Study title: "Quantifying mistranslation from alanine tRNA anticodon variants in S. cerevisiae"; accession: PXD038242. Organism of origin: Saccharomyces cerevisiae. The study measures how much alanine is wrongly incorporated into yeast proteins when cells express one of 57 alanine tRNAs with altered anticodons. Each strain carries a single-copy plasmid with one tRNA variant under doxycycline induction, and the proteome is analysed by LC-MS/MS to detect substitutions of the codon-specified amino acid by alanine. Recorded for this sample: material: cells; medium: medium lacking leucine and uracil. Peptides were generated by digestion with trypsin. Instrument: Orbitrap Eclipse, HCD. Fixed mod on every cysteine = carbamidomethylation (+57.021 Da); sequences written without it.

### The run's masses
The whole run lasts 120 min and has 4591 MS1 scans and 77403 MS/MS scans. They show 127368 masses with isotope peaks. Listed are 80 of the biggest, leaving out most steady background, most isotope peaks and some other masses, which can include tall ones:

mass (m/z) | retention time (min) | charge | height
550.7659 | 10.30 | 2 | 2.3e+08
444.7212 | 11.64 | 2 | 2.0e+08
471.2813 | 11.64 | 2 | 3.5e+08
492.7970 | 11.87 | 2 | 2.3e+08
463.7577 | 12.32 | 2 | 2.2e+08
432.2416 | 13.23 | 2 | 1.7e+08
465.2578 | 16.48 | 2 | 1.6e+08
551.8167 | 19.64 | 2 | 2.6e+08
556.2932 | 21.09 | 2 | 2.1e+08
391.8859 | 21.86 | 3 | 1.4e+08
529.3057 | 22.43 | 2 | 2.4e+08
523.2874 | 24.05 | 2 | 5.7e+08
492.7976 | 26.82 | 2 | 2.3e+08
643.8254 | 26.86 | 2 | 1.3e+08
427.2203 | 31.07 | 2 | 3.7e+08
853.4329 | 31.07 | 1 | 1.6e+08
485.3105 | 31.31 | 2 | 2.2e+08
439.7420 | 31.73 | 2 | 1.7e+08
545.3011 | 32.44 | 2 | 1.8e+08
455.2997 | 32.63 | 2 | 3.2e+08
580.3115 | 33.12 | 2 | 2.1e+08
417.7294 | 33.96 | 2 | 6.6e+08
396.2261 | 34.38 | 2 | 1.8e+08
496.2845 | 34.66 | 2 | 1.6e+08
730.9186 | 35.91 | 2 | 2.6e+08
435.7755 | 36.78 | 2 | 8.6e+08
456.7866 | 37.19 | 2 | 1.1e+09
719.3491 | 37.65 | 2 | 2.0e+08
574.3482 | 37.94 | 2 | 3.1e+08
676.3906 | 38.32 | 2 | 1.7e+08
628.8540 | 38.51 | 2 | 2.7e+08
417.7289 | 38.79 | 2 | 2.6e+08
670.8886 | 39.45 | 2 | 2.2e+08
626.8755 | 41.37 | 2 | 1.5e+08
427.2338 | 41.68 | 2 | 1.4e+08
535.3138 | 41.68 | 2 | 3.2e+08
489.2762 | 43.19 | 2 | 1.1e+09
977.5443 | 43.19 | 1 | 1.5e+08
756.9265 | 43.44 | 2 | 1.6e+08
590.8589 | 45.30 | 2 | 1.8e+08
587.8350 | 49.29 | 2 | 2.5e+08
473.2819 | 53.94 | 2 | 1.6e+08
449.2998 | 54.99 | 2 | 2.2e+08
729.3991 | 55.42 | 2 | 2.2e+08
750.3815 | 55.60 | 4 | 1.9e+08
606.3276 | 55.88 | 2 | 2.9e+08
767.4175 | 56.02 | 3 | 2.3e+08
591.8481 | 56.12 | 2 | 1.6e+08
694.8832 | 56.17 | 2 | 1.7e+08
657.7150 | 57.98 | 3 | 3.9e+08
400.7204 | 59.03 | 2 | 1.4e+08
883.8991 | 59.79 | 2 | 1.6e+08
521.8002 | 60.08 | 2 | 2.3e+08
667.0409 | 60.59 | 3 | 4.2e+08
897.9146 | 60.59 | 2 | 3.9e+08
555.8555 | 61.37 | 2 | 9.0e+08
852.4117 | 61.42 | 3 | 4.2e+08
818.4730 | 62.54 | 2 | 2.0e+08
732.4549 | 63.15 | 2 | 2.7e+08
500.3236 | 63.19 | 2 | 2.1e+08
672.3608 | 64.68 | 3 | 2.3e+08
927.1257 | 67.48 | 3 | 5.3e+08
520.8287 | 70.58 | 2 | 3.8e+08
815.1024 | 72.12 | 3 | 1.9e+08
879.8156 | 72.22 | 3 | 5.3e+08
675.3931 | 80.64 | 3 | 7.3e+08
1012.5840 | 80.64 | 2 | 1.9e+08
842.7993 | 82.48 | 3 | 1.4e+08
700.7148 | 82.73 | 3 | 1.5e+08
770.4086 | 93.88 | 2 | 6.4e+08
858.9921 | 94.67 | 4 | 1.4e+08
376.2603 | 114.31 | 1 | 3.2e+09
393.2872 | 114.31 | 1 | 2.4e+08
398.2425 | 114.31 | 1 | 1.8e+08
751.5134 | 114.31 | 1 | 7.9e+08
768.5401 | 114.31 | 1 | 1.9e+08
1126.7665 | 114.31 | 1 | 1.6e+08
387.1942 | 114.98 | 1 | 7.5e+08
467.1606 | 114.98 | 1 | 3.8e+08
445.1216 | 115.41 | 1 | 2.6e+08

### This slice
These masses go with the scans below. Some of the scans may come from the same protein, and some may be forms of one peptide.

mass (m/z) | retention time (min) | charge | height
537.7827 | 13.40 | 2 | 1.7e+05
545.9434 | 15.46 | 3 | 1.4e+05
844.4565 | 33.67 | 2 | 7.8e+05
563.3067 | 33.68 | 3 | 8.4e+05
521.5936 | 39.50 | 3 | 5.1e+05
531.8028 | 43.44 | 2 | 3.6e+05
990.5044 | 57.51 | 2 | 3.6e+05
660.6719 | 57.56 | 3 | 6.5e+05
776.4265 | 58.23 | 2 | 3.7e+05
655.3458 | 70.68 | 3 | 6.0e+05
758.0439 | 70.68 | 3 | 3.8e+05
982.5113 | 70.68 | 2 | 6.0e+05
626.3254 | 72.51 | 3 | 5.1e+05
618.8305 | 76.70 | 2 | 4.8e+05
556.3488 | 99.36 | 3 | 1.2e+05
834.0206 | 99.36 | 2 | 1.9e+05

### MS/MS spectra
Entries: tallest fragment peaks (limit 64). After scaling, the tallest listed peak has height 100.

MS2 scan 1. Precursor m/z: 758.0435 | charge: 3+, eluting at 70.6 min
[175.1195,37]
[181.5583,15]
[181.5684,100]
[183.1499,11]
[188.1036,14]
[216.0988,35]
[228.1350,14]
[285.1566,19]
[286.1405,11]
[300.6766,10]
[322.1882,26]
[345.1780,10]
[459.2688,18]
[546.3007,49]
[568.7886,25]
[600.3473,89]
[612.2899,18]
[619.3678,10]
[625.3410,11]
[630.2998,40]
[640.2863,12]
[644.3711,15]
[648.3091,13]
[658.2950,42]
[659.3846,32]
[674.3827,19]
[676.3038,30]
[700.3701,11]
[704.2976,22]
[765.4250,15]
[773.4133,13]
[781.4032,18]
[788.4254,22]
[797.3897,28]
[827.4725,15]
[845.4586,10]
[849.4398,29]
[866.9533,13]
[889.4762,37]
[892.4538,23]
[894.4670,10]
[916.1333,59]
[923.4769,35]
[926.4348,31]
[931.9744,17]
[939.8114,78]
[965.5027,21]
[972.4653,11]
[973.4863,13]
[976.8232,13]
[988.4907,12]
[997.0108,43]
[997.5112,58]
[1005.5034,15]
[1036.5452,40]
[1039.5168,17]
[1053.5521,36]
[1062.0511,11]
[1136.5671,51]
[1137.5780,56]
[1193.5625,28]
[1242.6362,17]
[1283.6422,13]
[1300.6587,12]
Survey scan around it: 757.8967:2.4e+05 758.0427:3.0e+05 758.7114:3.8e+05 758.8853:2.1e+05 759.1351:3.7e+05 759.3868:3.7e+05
Top hit: LNSSK(+42.01)LDGMFPLEGDAEHIR picked at isotope +1 90%
Source protein: Pre-mRNA-splicing factor CWC22 (CWC22, P53333)
Peak assignments:
[175.1195,37] (y1)
[181.5583,15] (?)
[181.5684,100] (?)
[183.1499,11] (?)
[188.1036,14] (?)
[216.0988,35] (?)
[228.1350,14] (b2)
[285.1566,19] (?)
[286.1405,11] (?)
[300.6766,10] (?)
[322.1882,26] (?)
[345.1780,10] (?)
[459.2688,18] (?)
[546.3007,49] (?)
[568.7886,25] (y10^2)
[600.3473,89] (?)
[612.2899,18] (?)
[619.3678,10] (?)
[625.3410,11] (y5)
[630.2998,40] (?)
[640.2863,12] (?)
[644.3711,15] (?)
[648.3091,13] (?)
[658.2950,42] (?)
[659.3846,32] (?)
[674.3827,19] (?)
[676.3038,30] (?)
[700.3701,11] (?)
[704.2976,22] (?)
[765.4250,15] (?)
[773.4133,13] (?)
[781.4032,18] (?)
[788.4254,22] (?)
[797.3897,28] (y7)
[827.4725,15] (?)
[845.4586,10] (?)
[849.4398,29] (?)
[866.9533,13] (?)
[889.4762,37] (?)
[892.4538,23] (?)
[894.4670,10] (?)
[916.1333,59] (?)
[923.4769,35] (?)
[926.4348,31] (y8)
[931.9744,17] (?)
[939.8114,78] (?)
[965.5027,21] (?)
[972.4653,11] (?)
[973.4863,13] (?)
[976.8232,13] (?)
[988.4907,12] (?)
[997.0108,43] (?)
[997.5112,58] (?)
[1005.5034,15] (?)
[1036.5452,40] (?)
[1039.5168,17] (y9)
[1053.5521,36] (?)
[1062.0511,11] (?)
[1136.5671,51] (y10)
[1137.5780,56] (y10 isotope)
[1193.5625,28] (?)
[1242.6362,17] (?)
[1283.6422,13] (y11)
[1300.6587,12] (?)

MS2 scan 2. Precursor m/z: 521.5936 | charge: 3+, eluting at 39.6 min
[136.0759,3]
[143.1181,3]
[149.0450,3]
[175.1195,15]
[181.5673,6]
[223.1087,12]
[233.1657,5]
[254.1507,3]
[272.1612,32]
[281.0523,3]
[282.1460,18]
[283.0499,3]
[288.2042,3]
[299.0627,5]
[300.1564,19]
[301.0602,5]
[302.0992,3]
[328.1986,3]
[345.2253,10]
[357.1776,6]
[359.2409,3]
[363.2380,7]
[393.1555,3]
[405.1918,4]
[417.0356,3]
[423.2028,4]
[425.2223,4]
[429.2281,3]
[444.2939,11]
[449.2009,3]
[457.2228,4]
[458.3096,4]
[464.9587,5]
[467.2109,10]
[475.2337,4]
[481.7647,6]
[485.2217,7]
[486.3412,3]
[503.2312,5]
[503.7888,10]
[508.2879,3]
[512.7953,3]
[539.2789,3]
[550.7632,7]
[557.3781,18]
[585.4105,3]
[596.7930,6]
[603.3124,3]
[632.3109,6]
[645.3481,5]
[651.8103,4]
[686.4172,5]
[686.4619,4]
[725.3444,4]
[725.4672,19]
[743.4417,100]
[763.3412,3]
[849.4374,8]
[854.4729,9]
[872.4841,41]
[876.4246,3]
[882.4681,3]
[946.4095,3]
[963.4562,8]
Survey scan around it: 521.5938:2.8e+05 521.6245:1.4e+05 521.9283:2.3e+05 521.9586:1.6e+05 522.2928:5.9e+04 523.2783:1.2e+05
Top hit: IFTTHSLCGEEIR 90%
Source protein: Nuclear rim protein 1 (NUR1, Q12066)
Peak assignments:
[136.0759,3] (?)
[143.1181,3] (?)
[149.0450,3] (?)
[175.1195,15] (y1)
[181.5673,6] (?)
[223.1087,12] (?)
[233.1657,5] (a2)
[254.1507,3] (?)
[272.1612,32] (?)
[281.0523,3] (?)
[282.1460,18] (?)
[283.0499,3] (?)
[288.2042,3] (y2)
[299.0627,5] (?)
[300.1564,19] (?)
[301.0602,5] (?)
[302.0992,3] (?)
[328.1986,3] (?)
[345.2253,10] (?)
[357.1776,6] (?)
[359.2409,3] (?)
[363.2380,7] (?)
[393.1555,3] (?)
[405.1918,4] (?)
[417.0356,3] (?)
[423.2028,4] (?)
[425.2223,4] (?)
[429.2281,3] (?)
[444.2939,11] (?)
[449.2009,3] (?)
[457.2228,4] (?)
[458.3096,4] (?)
[464.9587,5] (?)
[467.2109,10] (?)
[475.2337,4] (?)
[481.7647,6] (?)
[485.2217,7] (?)
[486.3412,3] (?)
[503.2312,5] (?)
[503.7888,10] (?)
[508.2879,3] (?)
[512.7953,3] (?)
[539.2789,3] (?)
[550.7632,7] (y9^2)
[557.3781,18] (?)
[585.4105,3] (?)
[596.7930,6] (?)
[603.3124,3] (y5)
[632.3109,6] (?)
[645.3481,5] (?)
[651.8103,4] (y11^2)
[686.4172,5] (?)
[686.4619,4] (?)
[725.3444,4] (y12^2)
[725.4672,19] (?)
[743.4417,100] (?)
[763.3412,3] (y6)
[849.4374,8] (?)
[854.4729,9] (?)
[872.4841,41] (?)
[876.4246,3] (y7)
[882.4681,3] (?)
[946.4095,3] (?)
[963.4562,8] (y8)

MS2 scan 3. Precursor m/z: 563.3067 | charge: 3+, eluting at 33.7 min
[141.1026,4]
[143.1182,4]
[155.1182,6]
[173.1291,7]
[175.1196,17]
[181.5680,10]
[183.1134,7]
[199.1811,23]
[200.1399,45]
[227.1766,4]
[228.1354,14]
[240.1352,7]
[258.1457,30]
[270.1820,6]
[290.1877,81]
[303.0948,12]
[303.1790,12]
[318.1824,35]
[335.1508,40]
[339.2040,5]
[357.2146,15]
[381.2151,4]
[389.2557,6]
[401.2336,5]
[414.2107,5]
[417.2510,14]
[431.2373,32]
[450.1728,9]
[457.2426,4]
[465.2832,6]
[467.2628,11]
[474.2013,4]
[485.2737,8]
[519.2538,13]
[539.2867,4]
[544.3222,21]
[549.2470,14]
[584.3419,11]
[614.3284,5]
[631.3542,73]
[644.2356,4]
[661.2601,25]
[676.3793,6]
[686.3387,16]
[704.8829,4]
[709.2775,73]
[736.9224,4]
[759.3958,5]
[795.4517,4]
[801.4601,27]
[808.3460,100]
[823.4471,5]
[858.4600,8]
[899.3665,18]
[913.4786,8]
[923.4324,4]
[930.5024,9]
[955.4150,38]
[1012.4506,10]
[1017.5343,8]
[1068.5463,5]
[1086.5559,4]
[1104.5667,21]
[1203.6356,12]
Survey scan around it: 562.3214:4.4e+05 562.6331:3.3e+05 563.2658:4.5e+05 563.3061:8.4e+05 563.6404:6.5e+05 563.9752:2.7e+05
Top hit: NISK(+42.01)VSSEK(+42.01)SIQQR 90%
Source protein: mRNA export factor MEX67 (MEX67, Q99257)
Peak assignments:
[141.1026,4] (?)
[143.1182,4] (imm K(ac))
[155.1182,6] (?)
[173.1291,7] (?)
[175.1196,17] (y1)
[181.5680,10] (?)
[183.1134,7] (?)
[199.1811,23] (?)
[200.1399,45] (a2)
[227.1766,4] (?)
[228.1354,14] (b2)
[240.1352,7] (?)
[258.1457,30] (?)
[270.1820,6] (?)
[290.1877,81] (?)
[303.0948,12] (?)
[303.1790,12] (y2)
[318.1824,35] (?)
[335.1508,40] (?)
[339.2040,5] (SK(+42.01)V-18 internal)
[357.2146,15] (SK(+42.01)V internal)
[381.2151,4] (?)
[389.2557,6] (?)
[401.2336,5] (y6^2)
[414.2107,5] (y3-17)
[417.2510,14] (?)
[431.2373,32] (y3)
[450.1728,9] (?)
[457.2426,4] (y7-17^2)
[465.2832,6] (?)
[467.2628,11] (b4-18)
[474.2013,4] (?)
[485.2737,8] (b4)
[519.2538,13] (?)
[539.2867,4] (?)
[544.3222,21] (y4)
[549.2470,14] (?)
[584.3419,11] (b5)
[614.3284,5] (y5-17)
[631.3542,73] (y5)
[644.2356,4] (?)
[661.2601,25] (?)
[676.3793,6] (?)
[686.3387,16] (?)
[704.8829,4] (?)
[709.2775,73] (?)
[736.9224,4] (?)
[759.3958,5] (?)
[795.4517,4] (?)
[801.4601,27] (y6)
[808.3460,100] (?)
[823.4471,5] (?)
[858.4600,8] (?)
[899.3665,18] (?)
[913.4786,8] (y7-17)
[923.4324,4] (?)
[930.5024,9] (y7)
[955.4150,38] (?)
[1012.4506,10] (?)
[1017.5343,8] (y8)
[1068.5463,5] (?)
[1086.5559,4] (y9-18)
[1104.5667,21] (y9)
[1203.6356,12] (y10)

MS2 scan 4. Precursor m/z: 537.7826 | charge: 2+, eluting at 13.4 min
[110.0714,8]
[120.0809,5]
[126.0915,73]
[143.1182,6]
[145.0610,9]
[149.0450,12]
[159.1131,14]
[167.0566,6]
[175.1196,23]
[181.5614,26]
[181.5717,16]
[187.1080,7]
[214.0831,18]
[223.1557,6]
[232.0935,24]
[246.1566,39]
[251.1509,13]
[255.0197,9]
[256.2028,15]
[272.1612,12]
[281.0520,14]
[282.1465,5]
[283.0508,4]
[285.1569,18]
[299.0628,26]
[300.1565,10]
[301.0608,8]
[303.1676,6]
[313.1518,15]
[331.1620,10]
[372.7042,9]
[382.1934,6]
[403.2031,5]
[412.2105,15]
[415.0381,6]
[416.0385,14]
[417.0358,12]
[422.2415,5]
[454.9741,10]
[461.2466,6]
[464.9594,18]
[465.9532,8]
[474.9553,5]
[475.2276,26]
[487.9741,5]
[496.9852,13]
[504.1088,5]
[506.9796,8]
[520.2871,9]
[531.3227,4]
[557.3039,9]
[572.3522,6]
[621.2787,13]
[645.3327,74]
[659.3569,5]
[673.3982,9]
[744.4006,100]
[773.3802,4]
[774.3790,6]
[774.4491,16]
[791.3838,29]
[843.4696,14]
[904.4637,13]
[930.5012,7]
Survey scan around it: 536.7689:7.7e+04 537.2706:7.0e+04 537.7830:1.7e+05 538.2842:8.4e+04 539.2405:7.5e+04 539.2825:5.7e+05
Top hit: SGSVVK(+42.01)NDAR 99%
Source protein: Uncharacterized protein YNR040W (YNR040W, P53736)
Peak assignments:
[110.0714,8] (?)
[120.0809,5] (?)
[126.0915,73] (imm K(ac)-17)
[143.1182,6] (imm K(ac))
[145.0610,9] (b2)
[149.0450,12] (?)
[159.1131,14] (?)
[167.0566,6] (?)
[175.1196,23] (y1)
[181.5614,26] (?)
[181.5717,16] (?)
[187.1080,7] (?)
[214.0831,18] (b3-18)
[223.1557,6] (?)
[232.0935,24] (b3)
[246.1566,39] (y2)
[251.1509,13] (?)
[255.0197,9] (?)
[256.2028,15] (?)
[272.1612,12] (?)
[281.0520,14] (?)
[282.1465,5] (?)
[283.0508,4] (?)
[285.1569,18] (?)
[299.0628,26] (?)
[300.1565,10] (?)
[301.0608,8] (?)
[303.1676,6] (a4)
[313.1518,15] (b4-18)
[331.1620,10] (b4)
[372.7042,9] (y6^2)
[382.1934,6] (?)
[403.2031,5] (?)
[412.2105,15] (?)
[415.0381,6] (?)
[416.0385,14] (?)
[417.0358,12] (?)
[422.2415,5] (y7^2)
[454.9741,10] (?)
[461.2466,6] (?)
[464.9594,18] (?)
[465.9532,8] (?)
[474.9553,5] (?)
[475.2276,26] (y4)
[487.9741,5] (?)
[496.9852,13] (?)
[504.1088,5] (?)
[506.9796,8] (?)
[520.2871,9] (?)
[531.3227,4] (?)
[557.3039,9] (?)
[572.3522,6] (?)
[621.2787,13] (?)
[645.3327,74] (y5)
[659.3569,5] (?)
[673.3982,9] (?)
[744.4006,100] (y6)
[773.3802,4] (?)
[774.3790,6] (?)
[774.4491,16] (?)
[791.3838,29] (?)
[843.4696,14] (y7)
[904.4637,13] (?)
[930.5012,7] (y8)

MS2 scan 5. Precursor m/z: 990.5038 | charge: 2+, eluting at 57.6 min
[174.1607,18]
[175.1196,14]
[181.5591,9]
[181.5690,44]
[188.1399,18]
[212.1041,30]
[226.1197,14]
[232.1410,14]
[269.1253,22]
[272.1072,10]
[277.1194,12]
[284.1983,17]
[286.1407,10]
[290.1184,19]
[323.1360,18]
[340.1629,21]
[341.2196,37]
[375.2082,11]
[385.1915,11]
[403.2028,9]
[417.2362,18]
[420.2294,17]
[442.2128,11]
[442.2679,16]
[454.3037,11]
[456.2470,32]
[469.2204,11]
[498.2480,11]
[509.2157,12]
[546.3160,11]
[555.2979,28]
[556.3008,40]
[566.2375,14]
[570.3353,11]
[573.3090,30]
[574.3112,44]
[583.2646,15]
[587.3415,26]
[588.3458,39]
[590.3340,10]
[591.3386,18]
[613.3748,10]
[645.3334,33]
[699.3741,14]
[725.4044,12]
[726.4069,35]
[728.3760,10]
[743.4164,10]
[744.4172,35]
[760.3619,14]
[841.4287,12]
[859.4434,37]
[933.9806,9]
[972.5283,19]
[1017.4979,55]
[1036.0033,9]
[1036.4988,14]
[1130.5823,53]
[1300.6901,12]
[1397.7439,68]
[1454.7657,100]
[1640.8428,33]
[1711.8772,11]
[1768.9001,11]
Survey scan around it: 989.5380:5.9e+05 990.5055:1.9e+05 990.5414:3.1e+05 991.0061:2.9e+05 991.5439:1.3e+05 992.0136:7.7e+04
Top hit: NPGAWGPGIISK(+42.01)DK(+42.01)NEGR 90%
Source protein: Arginine permease CAN1 (CAN1, P04817)
Peak assignments:
[174.1607,18] (?)
[175.1196,14] (y1)
[181.5591,9] (?)
[181.5690,44] (?)
[188.1399,18] (?)
[212.1041,30] (b2)
[226.1197,14] (PGA internal)
[232.1410,14] (y2)
[269.1253,22] (b3)
[272.1072,10] (?)
[277.1194,12] (?)
[284.1983,17] (GII internal)
[286.1407,10] (K(+42.01)D internal)
[290.1184,19] (?)
[323.1360,18] (b4-17)
[340.1629,21] (b4)
[341.2196,37] (?)
[375.2082,11] (?)
[385.1915,11] (?)
[403.2028,9] (?)
[417.2362,18] (?)
[420.2294,17] (?)
[442.2128,11] (?)
[442.2679,16] (?)
[454.3037,11] (?)
[456.2470,32] (K(+42.01)DK(+42.01) internal)
[469.2204,11] (PGAWG internal)
[498.2480,11] (?)
[509.2157,12] (b5-17)
[546.3160,11] (?)
[555.2979,28] (?)
[556.3008,40] (?)
[566.2375,14] (b6-17)
[570.3353,11] (?)
[573.3090,30] (?)
[574.3112,44] (?)
[583.2646,15] (b6)
[587.3415,26] (?)
[588.3458,39] (?)
[590.3340,10] (?)
[591.3386,18] (?)
[613.3748,10] (?)
[645.3334,33] (y5)
[699.3741,14] (y12^2)
[725.4044,12] (?)
[726.4069,35] (?)
[728.3760,10] (?)
[743.4164,10] (?)
[744.4172,35] (?)
[760.3619,14] (y6)
[841.4287,12] (?)
[859.4434,37] (?)
[933.9806,9] (?)
[972.5283,19] (?)
[1017.4979,55] (y8)
[1036.0033,9] (?)
[1036.4988,14] (?)
[1130.5823,53] (y9)
[1300.6901,12] (y11)
[1397.7439,68] (y12)
[1454.7657,100] (y13)
[1640.8428,33] (y14)
[1711.8772,11] (y15)
[1768.9001,11] (y16)

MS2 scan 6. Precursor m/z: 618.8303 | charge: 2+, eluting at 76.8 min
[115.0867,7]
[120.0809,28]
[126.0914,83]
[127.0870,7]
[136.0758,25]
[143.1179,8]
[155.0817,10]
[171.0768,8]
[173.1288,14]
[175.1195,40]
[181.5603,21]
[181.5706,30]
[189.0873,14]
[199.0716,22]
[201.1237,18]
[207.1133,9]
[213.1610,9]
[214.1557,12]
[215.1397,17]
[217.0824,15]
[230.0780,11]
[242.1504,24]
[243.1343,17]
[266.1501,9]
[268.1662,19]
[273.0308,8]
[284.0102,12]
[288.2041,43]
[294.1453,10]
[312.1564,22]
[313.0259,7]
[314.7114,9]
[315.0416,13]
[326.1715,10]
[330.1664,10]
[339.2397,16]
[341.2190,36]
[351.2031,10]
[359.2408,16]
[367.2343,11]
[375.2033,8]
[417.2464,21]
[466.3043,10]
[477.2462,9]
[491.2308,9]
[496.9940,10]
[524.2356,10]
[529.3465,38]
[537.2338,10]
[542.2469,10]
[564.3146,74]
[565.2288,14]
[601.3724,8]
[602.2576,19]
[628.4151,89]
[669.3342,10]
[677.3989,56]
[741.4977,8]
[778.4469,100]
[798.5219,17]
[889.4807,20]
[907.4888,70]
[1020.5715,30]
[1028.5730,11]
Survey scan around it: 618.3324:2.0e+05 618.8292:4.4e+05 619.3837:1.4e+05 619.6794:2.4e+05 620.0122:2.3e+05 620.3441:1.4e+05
Top hit: ESLETLFEIR 99%
Source protein: Pre-mRNA-splicing factor CWC22 (CWC22, P53333)
Peak assignments:
[115.0867,7] (?)
[120.0809,28] (imm F)
[126.0914,83] (?)
[127.0870,7] (?)
[136.0758,25] (?)
[143.1179,8] (?)
[155.0817,10] (?)
[171.0768,8] (?)
[173.1288,14] (SL-28 internal)
[175.1195,40] (y1)
[181.5603,21] (?)
[181.5706,30] (?)
[189.0873,14] (a2)
[199.0716,22] (b2-18)
[201.1237,18] (SL internal)
[207.1133,9] (?)
[213.1610,9] (?)
[214.1557,12] (?)
[215.1397,17] (TL internal)
[217.0824,15] (b2)
[230.0780,11] (?)
[242.1504,24] (?)
[243.1343,17] (LE internal)
[266.1501,9] (?)
[268.1662,19] (?)
[273.0308,8] (?)
[284.0102,12] (?)
[288.2041,43] (y2)
[294.1453,10] (?)
[312.1564,22] (b3-18)
[313.0259,7] (?)
[314.7114,9] (?)
[315.0416,13] (?)
[326.1715,10] (?)
[330.1664,10] (b3)
[339.2397,16] (?)
[341.2190,36] (?)
[351.2031,10] (?)
[359.2408,16] (?)
[367.2343,11] (?)
[375.2033,8] (?)
[417.2464,21] (y3)
[466.3043,10] (?)
[477.2462,9] (?)
[491.2308,9] (?)
[496.9940,10] (?)
[524.2356,10] (?)
[529.3465,38] (?)
[537.2338,10] (?)
[542.2469,10] (b5-18)
[564.3146,74] (y4)
[565.2288,14] (?)
[601.3724,8] (?)
[602.2576,19] (?)
[628.4151,89] (?)
[669.3342,10] (?)
[677.3989,56] (y5)
[741.4977,8] (?)
[778.4469,100] (y6)
[798.5219,17] (?)
[889.4807,20] (y7-18)
[907.4888,70] (y7)
[1020.5715,30] (y8)
[1028.5730,11] (?)

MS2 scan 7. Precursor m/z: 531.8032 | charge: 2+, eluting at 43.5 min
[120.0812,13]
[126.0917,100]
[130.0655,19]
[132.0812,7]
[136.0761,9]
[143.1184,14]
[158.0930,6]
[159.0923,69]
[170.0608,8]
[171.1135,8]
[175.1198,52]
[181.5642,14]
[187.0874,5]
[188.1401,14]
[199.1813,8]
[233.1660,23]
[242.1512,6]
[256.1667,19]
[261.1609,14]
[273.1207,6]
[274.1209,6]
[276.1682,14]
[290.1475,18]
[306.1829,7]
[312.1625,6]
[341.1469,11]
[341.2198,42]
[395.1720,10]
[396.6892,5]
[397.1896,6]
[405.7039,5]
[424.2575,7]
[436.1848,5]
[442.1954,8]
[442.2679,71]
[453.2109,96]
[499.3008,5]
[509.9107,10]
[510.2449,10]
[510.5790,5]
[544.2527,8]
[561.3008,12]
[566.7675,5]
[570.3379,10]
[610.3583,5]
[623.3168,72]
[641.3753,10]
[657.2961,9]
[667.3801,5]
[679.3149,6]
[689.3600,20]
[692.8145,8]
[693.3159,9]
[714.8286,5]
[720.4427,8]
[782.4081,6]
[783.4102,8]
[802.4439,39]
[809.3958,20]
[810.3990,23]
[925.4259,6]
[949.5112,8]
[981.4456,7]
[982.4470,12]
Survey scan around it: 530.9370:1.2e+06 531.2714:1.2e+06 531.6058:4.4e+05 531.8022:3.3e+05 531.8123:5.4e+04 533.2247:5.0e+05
Top hit: LFLQK(+42.01)DTR 99%
Source protein: Pre-mRNA-splicing factor CWC22 (CWC22, P53333)
Peak assignments:
[120.0812,13] (imm F)
[126.0917,100] (imm K(ac)-17)
[130.0655,19] (?)
[132.0812,7] (?)
[136.0761,9] (?)
[143.1184,14] (imm K(ac))
[158.0930,6] (y1-17)
[159.0923,69] (?)
[170.0608,8] (?)
[171.1135,8] (?)
[175.1198,52] (y1)
[181.5642,14] (?)
[187.0874,5] (?)
[188.1401,14] (?)
[199.1813,8] (?)
[233.1660,23] (a2)
[242.1512,6] (?)
[256.1667,19] (?)
[261.1609,14] (b2)
[273.1207,6] (?)
[274.1209,6] (?)
[276.1682,14] (y2)
[290.1475,18] (?)
[306.1829,7] (?)
[312.1625,6] (?)
[341.1469,11] (?)
[341.2198,42] (?)
[395.1720,10] (?)
[396.6892,5] (?)
[397.1896,6] (?)
[405.7039,5] (?)
[424.2575,7] (?)
[436.1848,5] (?)
[442.1954,8] (?)
[442.2679,71] (?)
[453.2109,96] (?)
[499.3008,5] (?)
[509.9107,10] (?)
[510.2449,10] (?)
[510.5790,5] (?)
[544.2527,8] (?)
[561.3008,12] (y4)
[566.7675,5] (?)
[570.3379,10] (?)
[610.3583,5] (?)
[623.3168,72] (?)
[641.3753,10] (?)
[657.2961,9] (?)
[667.3801,5] (?)
[679.3149,6] (?)
[689.3600,20] (y5)
[692.8145,8] (?)
[693.3159,9] (?)
[714.8286,5] (?)
[720.4427,8] (?)
[782.4081,6] (?)
[783.4102,8] (?)
[802.4439,39] (y6)
[809.3958,20] (?)
[810.3990,23] (?)
[925.4259,6] (?)
[949.5112,8] (y7)
[981.4456,7] (?)
[982.4470,12] (?)

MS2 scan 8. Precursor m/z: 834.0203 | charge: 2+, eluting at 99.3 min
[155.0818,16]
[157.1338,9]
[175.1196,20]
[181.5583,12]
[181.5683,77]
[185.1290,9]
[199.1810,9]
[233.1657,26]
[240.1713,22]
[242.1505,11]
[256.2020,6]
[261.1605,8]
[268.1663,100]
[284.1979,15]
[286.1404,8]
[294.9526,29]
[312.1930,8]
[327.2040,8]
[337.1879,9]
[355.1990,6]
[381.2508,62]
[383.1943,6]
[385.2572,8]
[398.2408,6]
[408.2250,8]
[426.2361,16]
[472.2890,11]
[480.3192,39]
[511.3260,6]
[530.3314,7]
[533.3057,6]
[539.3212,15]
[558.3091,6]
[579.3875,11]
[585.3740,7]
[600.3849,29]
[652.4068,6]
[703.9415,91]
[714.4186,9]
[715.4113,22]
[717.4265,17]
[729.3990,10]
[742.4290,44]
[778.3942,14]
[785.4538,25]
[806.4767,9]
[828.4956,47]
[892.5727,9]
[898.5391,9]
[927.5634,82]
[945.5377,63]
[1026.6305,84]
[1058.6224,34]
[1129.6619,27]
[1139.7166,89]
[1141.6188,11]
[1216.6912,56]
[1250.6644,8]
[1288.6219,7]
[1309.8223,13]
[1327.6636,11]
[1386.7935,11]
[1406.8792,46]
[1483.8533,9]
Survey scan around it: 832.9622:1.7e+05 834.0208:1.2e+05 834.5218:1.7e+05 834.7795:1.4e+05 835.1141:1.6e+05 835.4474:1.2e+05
Top hit: LFPK(+42.01)LVVLDNVIVR 99%
Source protein: mRNA export factor MEX67 (MEX67, Q99257)
Peak assignments:
[155.0818,16] (?)
[157.1338,9] (?)
[175.1196,20] (y1)
[181.5583,12] (?)
[181.5683,77] (?)
[185.1290,9] (?)
[199.1810,9] (?)
[233.1657,26] (a2)
[240.1713,22] (?)
[242.1505,11] (?)
[256.2020,6] (?)
[261.1605,8] (b2)
[268.1663,100] (?)
[284.1979,15] (?)
[286.1404,8] (?)
[294.9526,29] (?)
[312.1930,8] (?)
[327.2040,8] (NVI internal)
[337.1879,9] (?)
[355.1990,6] (?)
[381.2508,62] (PK(+42.01)L internal)
[383.1943,6] (?)
[385.2572,8] (?)
[398.2408,6] (?)
[408.2250,8] (?)
[426.2361,16] (?)
[472.2890,11] (?)
[480.3192,39] (PK(+42.01)LV internal)
[511.3260,6] (?)
[530.3314,7] (?)
[533.3057,6] (?)
[539.3212,15] (?)
[558.3091,6] (?)
[579.3875,11] (PK(+42.01)LVV internal)
[585.3740,7] (?)
[600.3849,29] (y5)
[652.4068,6] (?)
[703.9415,91] (y12^2)
[714.4186,9] (?)
[715.4113,22] (y6)
[717.4265,17] (?)
[729.3990,10] (?)
[742.4290,44] (?)
[778.3942,14] (?)
[785.4538,25] (?)
[806.4767,9] (?)
[828.4956,47] (y7)
[892.5727,9] (?)
[898.5391,9] (?)
[927.5634,82] (y8)
[945.5377,63] (?)
[1026.6305,84] (y9)
[1058.6224,34] (?)
[1129.6619,27] (?)
[1139.7166,89] (y10)
[1141.6188,11] (?)
[1216.6912,56] (?)
[1250.6644,8] (?)
[1288.6219,7] (?)
[1309.8223,13] (y11)
[1327.6636,11] (?)
[1386.7935,11] (?)
[1406.8792,46] (y12)
[1483.8533,9] (?)

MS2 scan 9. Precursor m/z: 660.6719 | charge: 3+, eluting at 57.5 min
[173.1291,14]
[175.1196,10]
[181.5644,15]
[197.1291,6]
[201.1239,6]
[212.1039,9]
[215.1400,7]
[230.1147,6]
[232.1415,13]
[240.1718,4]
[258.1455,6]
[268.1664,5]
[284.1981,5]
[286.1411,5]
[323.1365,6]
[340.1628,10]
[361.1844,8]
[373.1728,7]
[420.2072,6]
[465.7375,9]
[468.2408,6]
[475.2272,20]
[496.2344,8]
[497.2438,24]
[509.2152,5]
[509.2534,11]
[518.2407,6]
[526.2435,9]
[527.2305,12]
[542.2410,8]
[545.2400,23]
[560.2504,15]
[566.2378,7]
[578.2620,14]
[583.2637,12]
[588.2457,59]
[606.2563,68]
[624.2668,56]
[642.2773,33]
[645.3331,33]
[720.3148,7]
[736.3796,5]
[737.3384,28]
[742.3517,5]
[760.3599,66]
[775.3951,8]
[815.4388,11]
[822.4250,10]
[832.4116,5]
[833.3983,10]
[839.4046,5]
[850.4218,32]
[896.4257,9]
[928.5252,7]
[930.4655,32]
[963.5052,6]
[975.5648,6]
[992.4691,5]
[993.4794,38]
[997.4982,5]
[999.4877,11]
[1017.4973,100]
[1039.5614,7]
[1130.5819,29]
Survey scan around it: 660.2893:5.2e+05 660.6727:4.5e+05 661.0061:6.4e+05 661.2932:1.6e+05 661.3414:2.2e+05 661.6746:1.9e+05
Same neutral mass as scan 5, in a different charge state and at about the same time. Shared peaks include that scan's b4, b6, y1, y2, y5, y6, y8 and y9.
Top hit: NPGAWGPGIISK(+42.01)DK(+42.01)NEGR 90%
Source protein: Arginine permease CAN1 (CAN1, P04817)
Peak assignments:
[173.1291,14] (IS-28 internal)
[175.1196,10] (y1)
[181.5644,15] (?)
[197.1291,6] (?)
[201.1239,6] (IS internal)
[212.1039,9] (b2)
[215.1400,7] (?)
[230.1147,6] (?)
[232.1415,13] (y2)
[240.1718,4] (?)
[258.1455,6] (SK(+42.01) internal)
[268.1664,5] (PGI internal)
[284.1981,5] (GII internal)
[286.1411,5] (K(+42.01)D internal)
[323.1365,6] (b4-17)
[340.1628,10] (b4)
[361.1844,8] (y3)
[373.1728,7] (SK(+42.01)D internal)
[420.2072,6] (?)
[465.7375,9] (y7^2)
[468.2408,6] (?)
[475.2272,20] (y4)
[496.2344,8] (?)
[497.2438,24] (?)
[509.2152,5] (b5-17)
[509.2534,11] (y8^2)
[518.2407,6] (?)
[526.2435,9] (b5)
[527.2305,12] (?)
[542.2410,8] (?)
[545.2400,23] (?)
[560.2504,15] (?)
[566.2378,7] (b6-17)
[578.2620,14] (?)
[583.2637,12] (b6)
[588.2457,59] (?)
[606.2563,68] (?)
[624.2668,56] (?)
[642.2773,33] (?)
[645.3331,33] (y5)
[720.3148,7] (b8-17)
[736.3796,5] (?)
[737.3384,28] (b8)
[742.3517,5] (y6-18)
[760.3599,66] (y6)
[775.3951,8] (?)
[815.4388,11] (?)
[822.4250,10] (a9)
[832.4116,5] (b9-18)
[833.3983,10] (b9-17)
[839.4046,5] (?)
[850.4218,32] (b9)
[896.4257,9] (?)
[928.5252,7] (?)
[930.4655,32] (y7)
[963.5052,6] (b10)
[975.5648,6] (?)
[992.4691,5] (?)
[993.4794,38] (?)
[997.4982,5] (?)
[999.4877,11] (y8-18)
[1017.4973,100] (y8)
[1039.5614,7] (?)
[1130.5819,29] (y9)

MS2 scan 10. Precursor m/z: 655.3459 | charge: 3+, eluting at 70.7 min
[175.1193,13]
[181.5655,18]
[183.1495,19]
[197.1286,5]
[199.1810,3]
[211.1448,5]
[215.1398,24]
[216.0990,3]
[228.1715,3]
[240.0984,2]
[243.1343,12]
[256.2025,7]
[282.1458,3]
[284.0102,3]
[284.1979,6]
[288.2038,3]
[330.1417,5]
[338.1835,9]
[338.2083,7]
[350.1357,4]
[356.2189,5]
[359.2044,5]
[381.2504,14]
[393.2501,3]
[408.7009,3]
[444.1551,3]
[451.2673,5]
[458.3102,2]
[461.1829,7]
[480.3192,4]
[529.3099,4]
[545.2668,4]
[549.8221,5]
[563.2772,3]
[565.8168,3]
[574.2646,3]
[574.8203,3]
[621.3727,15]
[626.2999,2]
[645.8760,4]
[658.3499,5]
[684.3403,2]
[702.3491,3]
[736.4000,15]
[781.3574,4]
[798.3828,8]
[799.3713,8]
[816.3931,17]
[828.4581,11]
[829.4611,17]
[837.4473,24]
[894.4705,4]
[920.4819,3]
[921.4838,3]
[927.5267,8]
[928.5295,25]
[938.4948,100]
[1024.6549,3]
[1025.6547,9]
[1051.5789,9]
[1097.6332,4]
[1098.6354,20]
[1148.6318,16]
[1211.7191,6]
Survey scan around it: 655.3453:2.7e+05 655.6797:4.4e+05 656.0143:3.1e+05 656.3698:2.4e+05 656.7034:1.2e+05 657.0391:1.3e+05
Top hit: ELLMTNNPITTDK(+42.01)LYR 99%
Source protein: mRNA export factor MEX67 (MEX67, Q99257)
Peak assignments:
[175.1193,13] (y1)
[181.5655,18] (?)
[183.1495,19] (PI-28 internal)
[197.1286,5] (?)
[199.1810,3] (?)
[211.1448,5] (PI internal)
[215.1398,24] (a2)
[216.0990,3] (TN internal)
[228.1715,3] (?)
[240.0984,2] (?)
[243.1343,12] (b2)
[256.2025,7] (K(+42.01)L-28 internal)
[282.1458,3] (?)
[284.0102,3] (?)
[284.1979,6] (K(+42.01)L internal)
[288.2038,3] (?)
[330.1417,5] (TNN internal)
[338.1835,9] (y2)
[338.2083,7] (b3-18)
[350.1357,4] (?)
[356.2189,5] (b3)
[359.2044,5] (?)
[381.2504,14] (?)
[393.2501,3] (?)
[408.7009,3] (?)
[444.1551,3] (?)
[451.2673,5] (y3)
[458.3102,2] (?)
[461.1829,7] (MTNN internal)
[480.3192,4] (?)
[529.3099,4] (?)
[545.2668,4] (?)
[549.8221,5] (?)
[563.2772,3] (?)
[565.8168,3] (y9-18^2)
[574.2646,3] (?)
[574.8203,3] (y9^2)
[621.3727,15] (y4)
[626.2999,2] (?)
[645.8760,4] (?)
[658.3499,5] (?)
[684.3403,2] (b6-18)
[702.3491,3] (b6)
[736.4000,15] (y5)
[781.3574,4] (?)
[798.3828,8] (b7-18)
[799.3713,8] (b7-17)
[816.3931,17] (b7)
[828.4581,11] (?)
[829.4611,17] (?)
[837.4473,24] (y6)
[894.4705,4] (?)
[920.4819,3] (y7-18)
[921.4838,3] (y7-18 isotope)
[927.5267,8] (?)
[928.5295,25] (?)
[938.4948,100] (y7)
[1024.6549,3] (?)
[1025.6547,9] (?)
[1051.5789,9] (y8)
[1097.6332,4] (?)
[1098.6354,20] (?)
[1148.6318,16] (y9)
[1211.7191,6] (?)

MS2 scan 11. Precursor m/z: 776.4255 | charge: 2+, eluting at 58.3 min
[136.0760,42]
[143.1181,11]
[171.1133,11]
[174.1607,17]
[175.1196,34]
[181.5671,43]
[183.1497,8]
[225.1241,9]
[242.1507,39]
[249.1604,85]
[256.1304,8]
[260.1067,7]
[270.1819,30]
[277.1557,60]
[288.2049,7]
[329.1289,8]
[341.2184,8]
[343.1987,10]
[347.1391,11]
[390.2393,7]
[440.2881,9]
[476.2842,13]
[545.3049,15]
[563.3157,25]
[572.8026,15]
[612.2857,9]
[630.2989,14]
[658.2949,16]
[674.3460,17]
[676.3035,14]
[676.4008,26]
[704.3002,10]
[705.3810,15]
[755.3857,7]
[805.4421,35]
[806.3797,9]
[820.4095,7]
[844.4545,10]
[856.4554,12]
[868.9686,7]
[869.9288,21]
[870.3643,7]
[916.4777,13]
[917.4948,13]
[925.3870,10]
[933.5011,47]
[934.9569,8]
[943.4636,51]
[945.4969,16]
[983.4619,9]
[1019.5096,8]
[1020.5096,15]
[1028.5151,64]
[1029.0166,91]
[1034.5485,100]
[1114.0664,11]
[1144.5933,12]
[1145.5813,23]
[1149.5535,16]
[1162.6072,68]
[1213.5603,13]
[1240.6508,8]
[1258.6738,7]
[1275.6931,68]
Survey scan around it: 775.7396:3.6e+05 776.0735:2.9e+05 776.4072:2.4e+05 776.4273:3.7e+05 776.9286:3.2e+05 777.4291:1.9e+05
Top hit: YILQTQELSSTLR 98%
Source protein: Pre-mRNA-splicing factor CWC22 (CWC22, P53333)
Peak assignments:
[136.0760,42] (imm Y)
[143.1181,11] (?)
[171.1133,11] (?)
[174.1607,17] (?)
[175.1196,34] (y1)
[181.5671,43] (?)
[183.1497,8] (?)
[225.1241,9] (?)
[242.1507,39] (LQ internal)
[249.1604,85] (a2)
[256.1304,8] (?)
[260.1067,7] (?)
[270.1819,30] (?)
[277.1557,60] (b2)
[288.2049,7] (y2)
[329.1289,8] (?)
[341.2184,8] (?)
[343.1987,10] (LQT internal)
[347.1391,11] (?)
[390.2393,7] (b3)
[440.2881,9] (?)
[476.2842,13] (y4)
[545.3049,15] (y5-18)
[563.3157,25] (y5)
[572.8026,15] (y10-18^2)
[612.2857,9] (?)
[630.2989,14] (?)
[658.2949,16] (?)
[674.3460,17] (?)
[676.3035,14] (?)
[676.4008,26] (y6)
[704.3002,10] (?)
[705.3810,15] (?)
[755.3857,7] (?)
[805.4421,35] (y7)
[806.3797,9] (?)
[820.4095,7] (?)
[844.4545,10] (?)
[856.4554,12] (?)
[868.9686,7] (?)
[869.9288,21] (?)
[870.3643,7] (?)
[916.4777,13] (y8-17)
[917.4948,13] (?)
[925.3870,10] (?)
[933.5011,47] (y8)
[934.9569,8] (?)
[943.4636,51] (?)
[945.4969,16] (?)
[983.4619,9] (?)
[1019.5096,8] (?)
[1020.5096,15] (?)
[1028.5151,64] (?)
[1029.0166,91] (?)
[1034.5485,100] (y9)
[1114.0664,11] (?)
[1144.5933,12] (y10-18)
[1145.5813,23] (b10-18)
[1149.5535,16] (?)
[1162.6072,68] (y10)
[1213.5603,13] (?)
[1240.6508,8] (?)
[1258.6738,7] (y11-17)
[1275.6931,68] (y11)

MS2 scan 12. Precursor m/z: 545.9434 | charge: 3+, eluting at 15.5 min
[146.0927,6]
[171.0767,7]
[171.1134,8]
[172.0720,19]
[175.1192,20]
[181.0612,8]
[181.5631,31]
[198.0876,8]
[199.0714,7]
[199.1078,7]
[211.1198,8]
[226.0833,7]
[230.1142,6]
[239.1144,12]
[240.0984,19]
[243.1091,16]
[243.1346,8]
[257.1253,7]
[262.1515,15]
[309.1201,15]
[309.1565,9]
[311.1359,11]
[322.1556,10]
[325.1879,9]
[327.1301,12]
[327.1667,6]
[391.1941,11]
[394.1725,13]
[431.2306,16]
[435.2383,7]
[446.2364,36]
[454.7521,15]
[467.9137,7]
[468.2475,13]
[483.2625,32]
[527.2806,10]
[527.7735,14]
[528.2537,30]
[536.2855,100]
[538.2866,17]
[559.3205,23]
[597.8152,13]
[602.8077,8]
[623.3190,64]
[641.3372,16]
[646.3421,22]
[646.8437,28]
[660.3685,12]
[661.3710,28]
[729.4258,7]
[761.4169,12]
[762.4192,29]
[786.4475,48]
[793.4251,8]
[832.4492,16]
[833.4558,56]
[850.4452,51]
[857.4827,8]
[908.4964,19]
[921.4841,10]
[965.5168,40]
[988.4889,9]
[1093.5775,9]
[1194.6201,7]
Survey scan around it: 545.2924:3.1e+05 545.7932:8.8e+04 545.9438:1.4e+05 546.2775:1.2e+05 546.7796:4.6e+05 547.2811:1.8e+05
Top hit: ESQPTQGPK(+42.01)IHESR 99%
Source protein: Pre-mRNA-splicing factor CWC22 (CWC22, P53333)
Peak assignments:
[146.0927,6] (?)
[171.0767,7] (?)
[171.1134,8] (?)
[172.0720,19] (?)
[175.1192,20] (y1)
[181.0612,8] (?)
[181.5631,31] (?)
[198.0876,8] (?)
[199.0714,7] (b2-18)
[199.1078,7] (?)
[211.1198,8] (?)
[226.0833,7] (?)
[230.1142,6] (?)
[239.1144,12] (?)
[240.0984,19] (?)
[243.1091,16] (?)
[243.1346,8] (?)
[257.1253,7] (?)
[262.1515,15] (y2)
[309.1201,15] (?)
[309.1565,9] (QPT-18 internal)
[311.1359,11] (?)
[322.1556,10] (?)
[325.1879,9] (GPK(+42.01) internal)
[327.1301,12] (b3-18)
[327.1667,6] (QPT internal)
[391.1941,11] (y3)
[394.1725,13] (?)
[431.2306,16] (y11^3)
[435.2383,7] (?)
[446.2364,36] (y7-17^2)
[454.7521,15] (y7^2)
[467.9137,7] (?)
[468.2475,13] (?)
[483.2625,32] (y8^2)
[527.2806,10] (?)
[527.7735,14] (?)
[528.2537,30] (y4)
[536.2855,100] (?)
[538.2866,17] (y9-18^2)
[559.3205,23] (?)
[597.8152,13] (y10^2)
[602.8077,8] (?)
[623.3190,64] (b11^2)
[641.3372,16] (y5)
[646.3421,22] (y11^2)
[646.8437,28] (y11^2 isotope)
[660.3685,12] (?)
[661.3710,28] (?)
[729.4258,7] (?)
[761.4169,12] (?)
[762.4192,29] (?)
[786.4475,48] (?)
[793.4251,8] (y6-18)
[832.4492,16] (?)
[833.4558,56] (?)
[850.4452,51] (?)
[857.4827,8] (?)
[908.4964,19] (y7)
[921.4841,10] (?)
[965.5168,40] (y8)
[988.4889,9] (?)
[1093.5775,9] (y9)
[1194.6201,7] (y10)

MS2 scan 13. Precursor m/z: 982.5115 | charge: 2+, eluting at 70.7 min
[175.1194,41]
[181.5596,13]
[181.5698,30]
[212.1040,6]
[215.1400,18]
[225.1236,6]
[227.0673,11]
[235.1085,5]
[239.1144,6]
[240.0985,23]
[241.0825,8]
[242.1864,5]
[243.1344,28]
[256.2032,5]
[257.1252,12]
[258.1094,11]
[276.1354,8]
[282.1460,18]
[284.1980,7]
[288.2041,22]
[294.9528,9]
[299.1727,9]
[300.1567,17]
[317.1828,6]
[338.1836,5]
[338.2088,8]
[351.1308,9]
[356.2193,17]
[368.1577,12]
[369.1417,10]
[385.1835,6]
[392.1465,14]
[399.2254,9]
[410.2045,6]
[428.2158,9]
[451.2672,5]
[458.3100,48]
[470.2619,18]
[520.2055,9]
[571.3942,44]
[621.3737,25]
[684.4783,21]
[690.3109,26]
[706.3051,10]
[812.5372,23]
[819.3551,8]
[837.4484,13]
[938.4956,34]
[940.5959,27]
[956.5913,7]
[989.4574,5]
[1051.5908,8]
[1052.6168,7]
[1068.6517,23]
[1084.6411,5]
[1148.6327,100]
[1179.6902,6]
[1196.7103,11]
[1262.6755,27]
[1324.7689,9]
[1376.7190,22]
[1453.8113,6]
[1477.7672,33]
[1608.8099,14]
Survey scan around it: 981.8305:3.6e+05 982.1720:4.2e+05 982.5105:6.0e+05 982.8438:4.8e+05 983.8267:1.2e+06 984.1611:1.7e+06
The same neutral mass as scan 10, in a different charge state and at about the same time. Shared peaks include scan 10's b3, y1, y2, y3, y4, y6, y7 and y9.
Top hit: ELLMTNNPITTDK(+42.01)LYR 99%
Source protein: mRNA export factor MEX67 (MEX67, Q99257)
Peak assignments:
[175.1194,41] (y1)
[181.5596,13] (?)
[181.5698,30] (?)
[212.1040,6] (?)
[215.1400,18] (a2)
[225.1236,6] (b2-18)
[227.0673,11] (?)
[235.1085,5] (?)
[239.1144,6] (?)
[240.0985,23] (?)
[241.0825,8] (?)
[242.1864,5] (?)
[243.1344,28] (b2)
[256.2032,5] (?)
[257.1252,12] (?)
[258.1094,11] (?)
[276.1354,8] (?)
[282.1460,18] (?)
[284.1980,7] (?)
[288.2041,22] (?)
[294.9528,9] (?)
[299.1727,9] (?)
[300.1567,17] (?)
[317.1828,6] (?)
[338.1836,5] (y2)
[338.2088,8] (b3-18)
[351.1308,9] (?)
[356.2193,17] (b3)
[368.1577,12] (?)
[369.1417,10] (?)
[385.1835,6] (?)
[392.1465,14] (?)
[399.2254,9] (DK(+42.01)L internal)
[410.2045,6] (?)
[428.2158,9] (?)
[451.2672,5] (y3)
[458.3100,48] (?)
[470.2619,18] (?)
[520.2055,9] (?)
[571.3942,44] (?)
[621.3737,25] (y4)
[684.4783,21] (?)
[690.3109,26] (?)
[706.3051,10] (?)
[812.5372,23] (?)
[819.3551,8] (?)
[837.4484,13] (y6)
[938.4956,34] (y7)
[940.5959,27] (?)
[956.5913,7] (?)
[989.4574,5] (?)
[1051.5908,8] (?)
[1052.6168,7] (?)
[1068.6517,23] (?)
[1084.6411,5] (?)
[1148.6327,100] (y9)
[1179.6902,6] (?)
[1196.7103,11] (?)
[1262.6755,27] (y10)
[1324.7689,9] (?)
[1376.7190,22] (y11)
[1453.8113,6] (?)
[1477.7672,33] (y12)
[1608.8099,14] (y13)

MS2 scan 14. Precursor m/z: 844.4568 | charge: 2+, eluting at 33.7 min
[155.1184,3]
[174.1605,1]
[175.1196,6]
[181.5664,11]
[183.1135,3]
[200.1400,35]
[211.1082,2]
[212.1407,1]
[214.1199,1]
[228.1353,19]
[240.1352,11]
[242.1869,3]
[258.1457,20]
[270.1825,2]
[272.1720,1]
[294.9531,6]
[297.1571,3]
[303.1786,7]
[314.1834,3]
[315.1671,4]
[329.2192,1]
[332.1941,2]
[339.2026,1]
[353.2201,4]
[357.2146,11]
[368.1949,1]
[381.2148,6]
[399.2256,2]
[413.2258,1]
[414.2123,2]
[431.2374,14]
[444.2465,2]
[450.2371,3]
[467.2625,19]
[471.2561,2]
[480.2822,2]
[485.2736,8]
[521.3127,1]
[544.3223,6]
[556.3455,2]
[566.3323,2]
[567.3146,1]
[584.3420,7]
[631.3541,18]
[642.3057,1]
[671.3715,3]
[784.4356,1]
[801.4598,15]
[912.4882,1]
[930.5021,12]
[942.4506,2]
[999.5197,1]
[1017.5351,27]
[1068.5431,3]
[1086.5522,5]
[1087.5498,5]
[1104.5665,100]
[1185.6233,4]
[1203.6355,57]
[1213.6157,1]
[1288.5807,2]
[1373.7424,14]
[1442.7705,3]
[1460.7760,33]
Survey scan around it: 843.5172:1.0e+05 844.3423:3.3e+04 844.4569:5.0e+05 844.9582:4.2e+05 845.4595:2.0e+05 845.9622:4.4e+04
The same neutral mass as scan 3, at another charge and at about the same time. The peaks in common include that scan's y3, y4, y5, y6, y7, y8, y9 and y10.
Top hit: NISK(+42.01)VSSEK(+42.01)SIQQR 90%
Source protein: mRNA export factor MEX67 (MEX67, Q99257)
Peak assignments:
[155.1184,3] (?)
[174.1605,1] (?)
[175.1196,6] (y1)
[181.5664,11] (?)
[183.1135,3] (?)
[200.1400,35] (a2)
[211.1082,2] (b2-17)
[212.1407,1] (?)
[214.1199,1] (?)
[228.1353,19] (b2)
[240.1352,11] (SK(+42.01)-18 internal)
[242.1869,3] (K(+42.01)V-28 internal)
[258.1457,20] (SK(+42.01) internal)
[270.1825,2] (K(+42.01)V internal)
[272.1720,1] (?)
[294.9531,6] (?)
[297.1571,3] (b3-18)
[303.1786,7] (y2)
[314.1834,3] (?)
[315.1671,4] (b3)
[329.2192,1] (?)
[332.1941,2] (?)
[339.2026,1] (SK(+42.01)V-18 internal)
[353.2201,4] (?)
[357.2146,11] (SK(+42.01)V internal)
[368.1949,1] (?)
[381.2148,6] (?)
[399.2256,2] (?)
[413.2258,1] (y3-18)
[414.2123,2] (y3-17)
[431.2374,14] (y3)
[444.2465,2] (SK(+42.01)VS internal)
[450.2371,3] (?)
[467.2625,19] (b4-18)
[471.2561,2] (?)
[480.2822,2] (?)
[485.2736,8] (b4)
[521.3127,1] (?)
[544.3223,6] (y4)
[556.3455,2] (a5)
[566.3323,2] (b5-18)
[567.3146,1] (b5-17)
[584.3420,7] (b5)
[631.3541,18] (y5)
[642.3057,1] (?)
[671.3715,3] (b6)
[784.4356,1] (y6-17)
[801.4598,15] (y6)
[912.4882,1] (y7-18)
[930.5021,12] (y7)
[942.4506,2] (?)
[999.5197,1] (y8-18)
[1017.5351,27] (y8)
[1068.5431,3] (?)
[1086.5522,5] (y9-18)
[1087.5498,5] (y9-17)
[1104.5665,100] (y9)
[1185.6233,4] (y10-18)
[1203.6355,57] (y10)
[1213.6157,1] (?)
[1288.5807,2] (?)
[1373.7424,14] (y11)
[1442.7705,3] (y12-18)
[1460.7760,33] (y12)

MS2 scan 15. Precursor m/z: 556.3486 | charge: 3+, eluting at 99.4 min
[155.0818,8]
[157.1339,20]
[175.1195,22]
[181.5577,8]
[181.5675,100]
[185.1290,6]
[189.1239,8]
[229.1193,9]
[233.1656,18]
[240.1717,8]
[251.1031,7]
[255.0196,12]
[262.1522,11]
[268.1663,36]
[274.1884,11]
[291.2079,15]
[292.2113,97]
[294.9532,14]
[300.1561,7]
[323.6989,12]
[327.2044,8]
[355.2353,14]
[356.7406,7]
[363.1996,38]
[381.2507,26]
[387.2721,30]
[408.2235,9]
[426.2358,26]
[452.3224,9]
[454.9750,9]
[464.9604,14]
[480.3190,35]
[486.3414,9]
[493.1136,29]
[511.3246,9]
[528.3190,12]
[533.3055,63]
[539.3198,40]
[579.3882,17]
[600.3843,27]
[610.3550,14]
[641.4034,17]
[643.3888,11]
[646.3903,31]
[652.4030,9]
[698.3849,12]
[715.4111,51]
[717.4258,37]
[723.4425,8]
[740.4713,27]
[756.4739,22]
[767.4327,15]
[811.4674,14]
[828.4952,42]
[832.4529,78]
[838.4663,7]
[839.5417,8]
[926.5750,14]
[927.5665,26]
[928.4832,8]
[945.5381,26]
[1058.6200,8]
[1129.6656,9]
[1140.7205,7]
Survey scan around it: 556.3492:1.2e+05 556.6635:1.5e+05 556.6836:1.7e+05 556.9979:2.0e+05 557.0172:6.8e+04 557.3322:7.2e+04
Same neutral mass as scan 8, at another charge and at about the same time. The peaks in common include scan 8's y1, y5, y6, y7 and y8.
Top hit: LFPK(+42.01)LVVLDNVIVR 90%; (+42.01)-LFPKLVVLDNVIVR 10%
Source protein: mRNA export factor MEX67 (MEX67, Q99257)
Peak assignments for the leading candidate:
[155.0818,8] (?)
[157.1339,20] (?)
[175.1195,22] (y1)
[181.5577,8] (?)
[181.5675,100] (?)
[185.1290,6] (?)
[189.1239,8] (?)
[229.1193,9] (?)
[233.1656,18] (a2)
[240.1717,8] (?)
[251.1031,7] (?)
[255.0196,12] (?)
[262.1522,11] (?)
[268.1663,36] (?)
[274.1884,11] (y2)
[291.2079,15] (?)
[292.2113,97] (?)
[294.9532,14] (?)
[300.1561,7] (?)
[323.6989,12] (?)
[327.2044,8] (NVI internal)
[355.2353,14] (?)
[356.7406,7] (?)
[363.1996,38] (?)
[381.2507,26] (PK(+42.01)L internal)
[387.2721,30] (y3)
[408.2235,9] (?)
[426.2358,26] (?)
[452.3224,9] (?)
[454.9750,9] (?)
[464.9604,14] (?)
[480.3190,35] (PK(+42.01)LV internal)
[486.3414,9] (y4)
[493.1136,29] (?)
[511.3246,9] (?)
[528.3190,12] (b4)
[533.3055,63] (?)
[539.3198,40] (?)
[579.3882,17] (PK(+42.01)LVV internal)
[600.3843,27] (y5)
[610.3550,14] (?)
[641.4034,17] (b5)
[643.3888,11] (?)
[646.3903,31] (?)
[652.4030,9] (?)
[698.3849,12] (y6-17)
[715.4111,51] (y6)
[717.4258,37] (?)
[723.4425,8] (b6-17)
[740.4713,27] (b6)
[756.4739,22] (?)
[767.4327,15] (?)
[811.4674,14] (y7-17)
[828.4952,42] (y7)
[832.4529,78] (?)
[838.4663,7] (?)
[839.5417,8] (b7)
[926.5750,14] (?)
[927.5665,26] (y8)
[928.4832,8] (?)
[945.5381,26] (?)
[1058.6200,8] (?)
[1129.6656,9] (?)
[1140.7205,7] (?)

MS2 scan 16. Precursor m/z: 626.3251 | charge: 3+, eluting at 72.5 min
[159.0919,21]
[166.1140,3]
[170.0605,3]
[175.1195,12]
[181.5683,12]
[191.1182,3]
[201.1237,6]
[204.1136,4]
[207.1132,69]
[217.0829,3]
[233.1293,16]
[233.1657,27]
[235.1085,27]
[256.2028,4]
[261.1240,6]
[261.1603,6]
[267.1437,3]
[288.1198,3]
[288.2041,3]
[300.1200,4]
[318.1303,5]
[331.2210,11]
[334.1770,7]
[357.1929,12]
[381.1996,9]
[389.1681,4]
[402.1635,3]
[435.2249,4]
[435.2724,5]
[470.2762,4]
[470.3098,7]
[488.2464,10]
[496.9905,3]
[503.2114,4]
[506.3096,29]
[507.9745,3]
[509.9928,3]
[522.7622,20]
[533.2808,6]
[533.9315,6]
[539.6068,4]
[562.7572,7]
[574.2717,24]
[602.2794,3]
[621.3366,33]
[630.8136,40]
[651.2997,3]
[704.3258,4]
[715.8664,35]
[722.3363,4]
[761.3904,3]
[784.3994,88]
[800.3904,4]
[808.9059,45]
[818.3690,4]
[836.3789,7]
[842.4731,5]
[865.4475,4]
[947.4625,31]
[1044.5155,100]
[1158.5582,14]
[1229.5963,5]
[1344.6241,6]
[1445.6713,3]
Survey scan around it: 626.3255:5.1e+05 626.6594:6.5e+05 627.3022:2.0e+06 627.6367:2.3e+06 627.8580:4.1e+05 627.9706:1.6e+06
Top hit: FIWK(+42.01)IGDVDIDSDRR 99%
Source protein: Arginine permease CAN1 (CAN1, P04817)
Peak assignments:
[159.0919,21] (imm W)
[166.1140,3] (y2^2)
[170.0605,3] (?)
[175.1195,12] (y1)
[181.5683,12] (?)
[191.1182,3] (?)
[201.1237,6] (?)
[204.1136,4] (?)
[207.1132,69] (?)
[217.0829,3] (?)
[233.1293,16] (?)
[233.1657,27] (a2)
[235.1085,27] (?)
[256.2028,4] (?)
[261.1240,6] (?)
[261.1603,6] (b2)
[267.1437,3] (y4^2)
[288.1198,3] (?)
[288.2041,3] (?)
[300.1200,4] (?)
[318.1303,5] (?)
[331.2210,11] (y2)
[334.1770,7] (?)
[357.1929,12] (?)
[381.1996,9] (y6^2)
[389.1681,4] (?)
[402.1635,3] (?)
[435.2249,4] (?)
[435.2724,5] (?)
[470.2762,4] (IWK(+42.01) internal)
[470.3098,7] (?)
[488.2464,10] (y8^2)
[496.9905,3] (?)
[503.2114,4] (?)
[506.3096,29] (?)
[507.9745,3] (?)
[509.9928,3] (?)
[522.7622,20] (?)
[533.2808,6] (y4)
[533.9315,6] (?)
[539.6068,4] (y13^3)
[562.7572,7] (?)
[574.2717,24] (y10^2)
[602.2794,3] (?)
[621.3366,33] (?)
[630.8136,40] (y11^2)
[651.2997,3] (?)
[704.3258,4] (?)
[715.8664,35] (y12^2)
[722.3363,4] (?)
[761.3904,3] (y6)
[784.3994,88] (?)
[800.3904,4] (y13-17^2)
[808.9059,45] (y13^2)
[818.3690,4] (?)
[836.3789,7] (?)
[842.4731,5] (?)
[865.4475,4] (y14^2)
[947.4625,31] (?)
[1044.5155,100] (?)
[1158.5582,14] (?)
[1229.5963,5] (?)
[1344.6241,6] (?)
[1445.6713,3] (?)

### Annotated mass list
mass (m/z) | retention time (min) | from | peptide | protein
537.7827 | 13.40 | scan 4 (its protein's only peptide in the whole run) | SGSVVK(+42.01)NDAR | YNR040W (rests on one peptide)
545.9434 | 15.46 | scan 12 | ESQPTQGPK(+42.01)IHESR | CWC22
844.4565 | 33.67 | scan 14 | NISK(+42.01)VSSEK(+42.01)SIQQR | MEX67
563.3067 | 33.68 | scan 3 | NISK(+42.01)VSSEK(+42.01)SIQQR | MEX67
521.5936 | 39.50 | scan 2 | IFTTHSLCGEEIR | NUR1
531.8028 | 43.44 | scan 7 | LFLQK(+42.01)DTR | CWC22
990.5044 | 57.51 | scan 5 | NPGAWGPGIISK(+42.01)DK(+42.01)NEGR | CAN1
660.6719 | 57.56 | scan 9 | NPGAWGPGIISK(+42.01)DK(+42.01)NEGR | CAN1
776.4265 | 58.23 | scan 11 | YILQTQELSSTLR | CWC22
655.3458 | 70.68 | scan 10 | ELLMTNNPITTDK(+42.01)LYR | MEX67
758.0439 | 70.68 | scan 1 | LNSSK(+42.01)LDGMFPLEGDAEHIR picked at isotope +1 | CWC22
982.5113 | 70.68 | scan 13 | ELLMTNNPITTDK(+42.01)LYR | MEX67
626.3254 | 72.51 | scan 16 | FIWK(+42.01)IGDVDIDSDRR | CAN1
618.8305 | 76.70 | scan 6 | ESLETLFEIR | CWC22
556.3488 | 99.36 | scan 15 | LFPK(+42.01)LVVLDNVIVR (site uncertain) | MEX67
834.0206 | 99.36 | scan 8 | LFPK(+42.01)LVVLDNVIVR | MEX67

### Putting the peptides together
- Scans 1, 6, 7, 11 and 12: 5 peptides of Pre-mRNA-splicing factor CWC22 (CWC22, P53333). These scans cover residues 179-201, 440-459 and 512-533 of its 577 residues.
- Scans 3, 8, 10, 13, 14 and 15: 3 peptides of mRNA export factor MEX67 (MEX67, Q99257). These scans cover residues 218-233, 239-252 and 340-353 of its 599 residues.
- Scans 5, 9 and 16: 2 peptides of Arginine permease CAN1 (CAN1, P04817). These scans cover residues 265-282 and 552-566 of its 590 residues.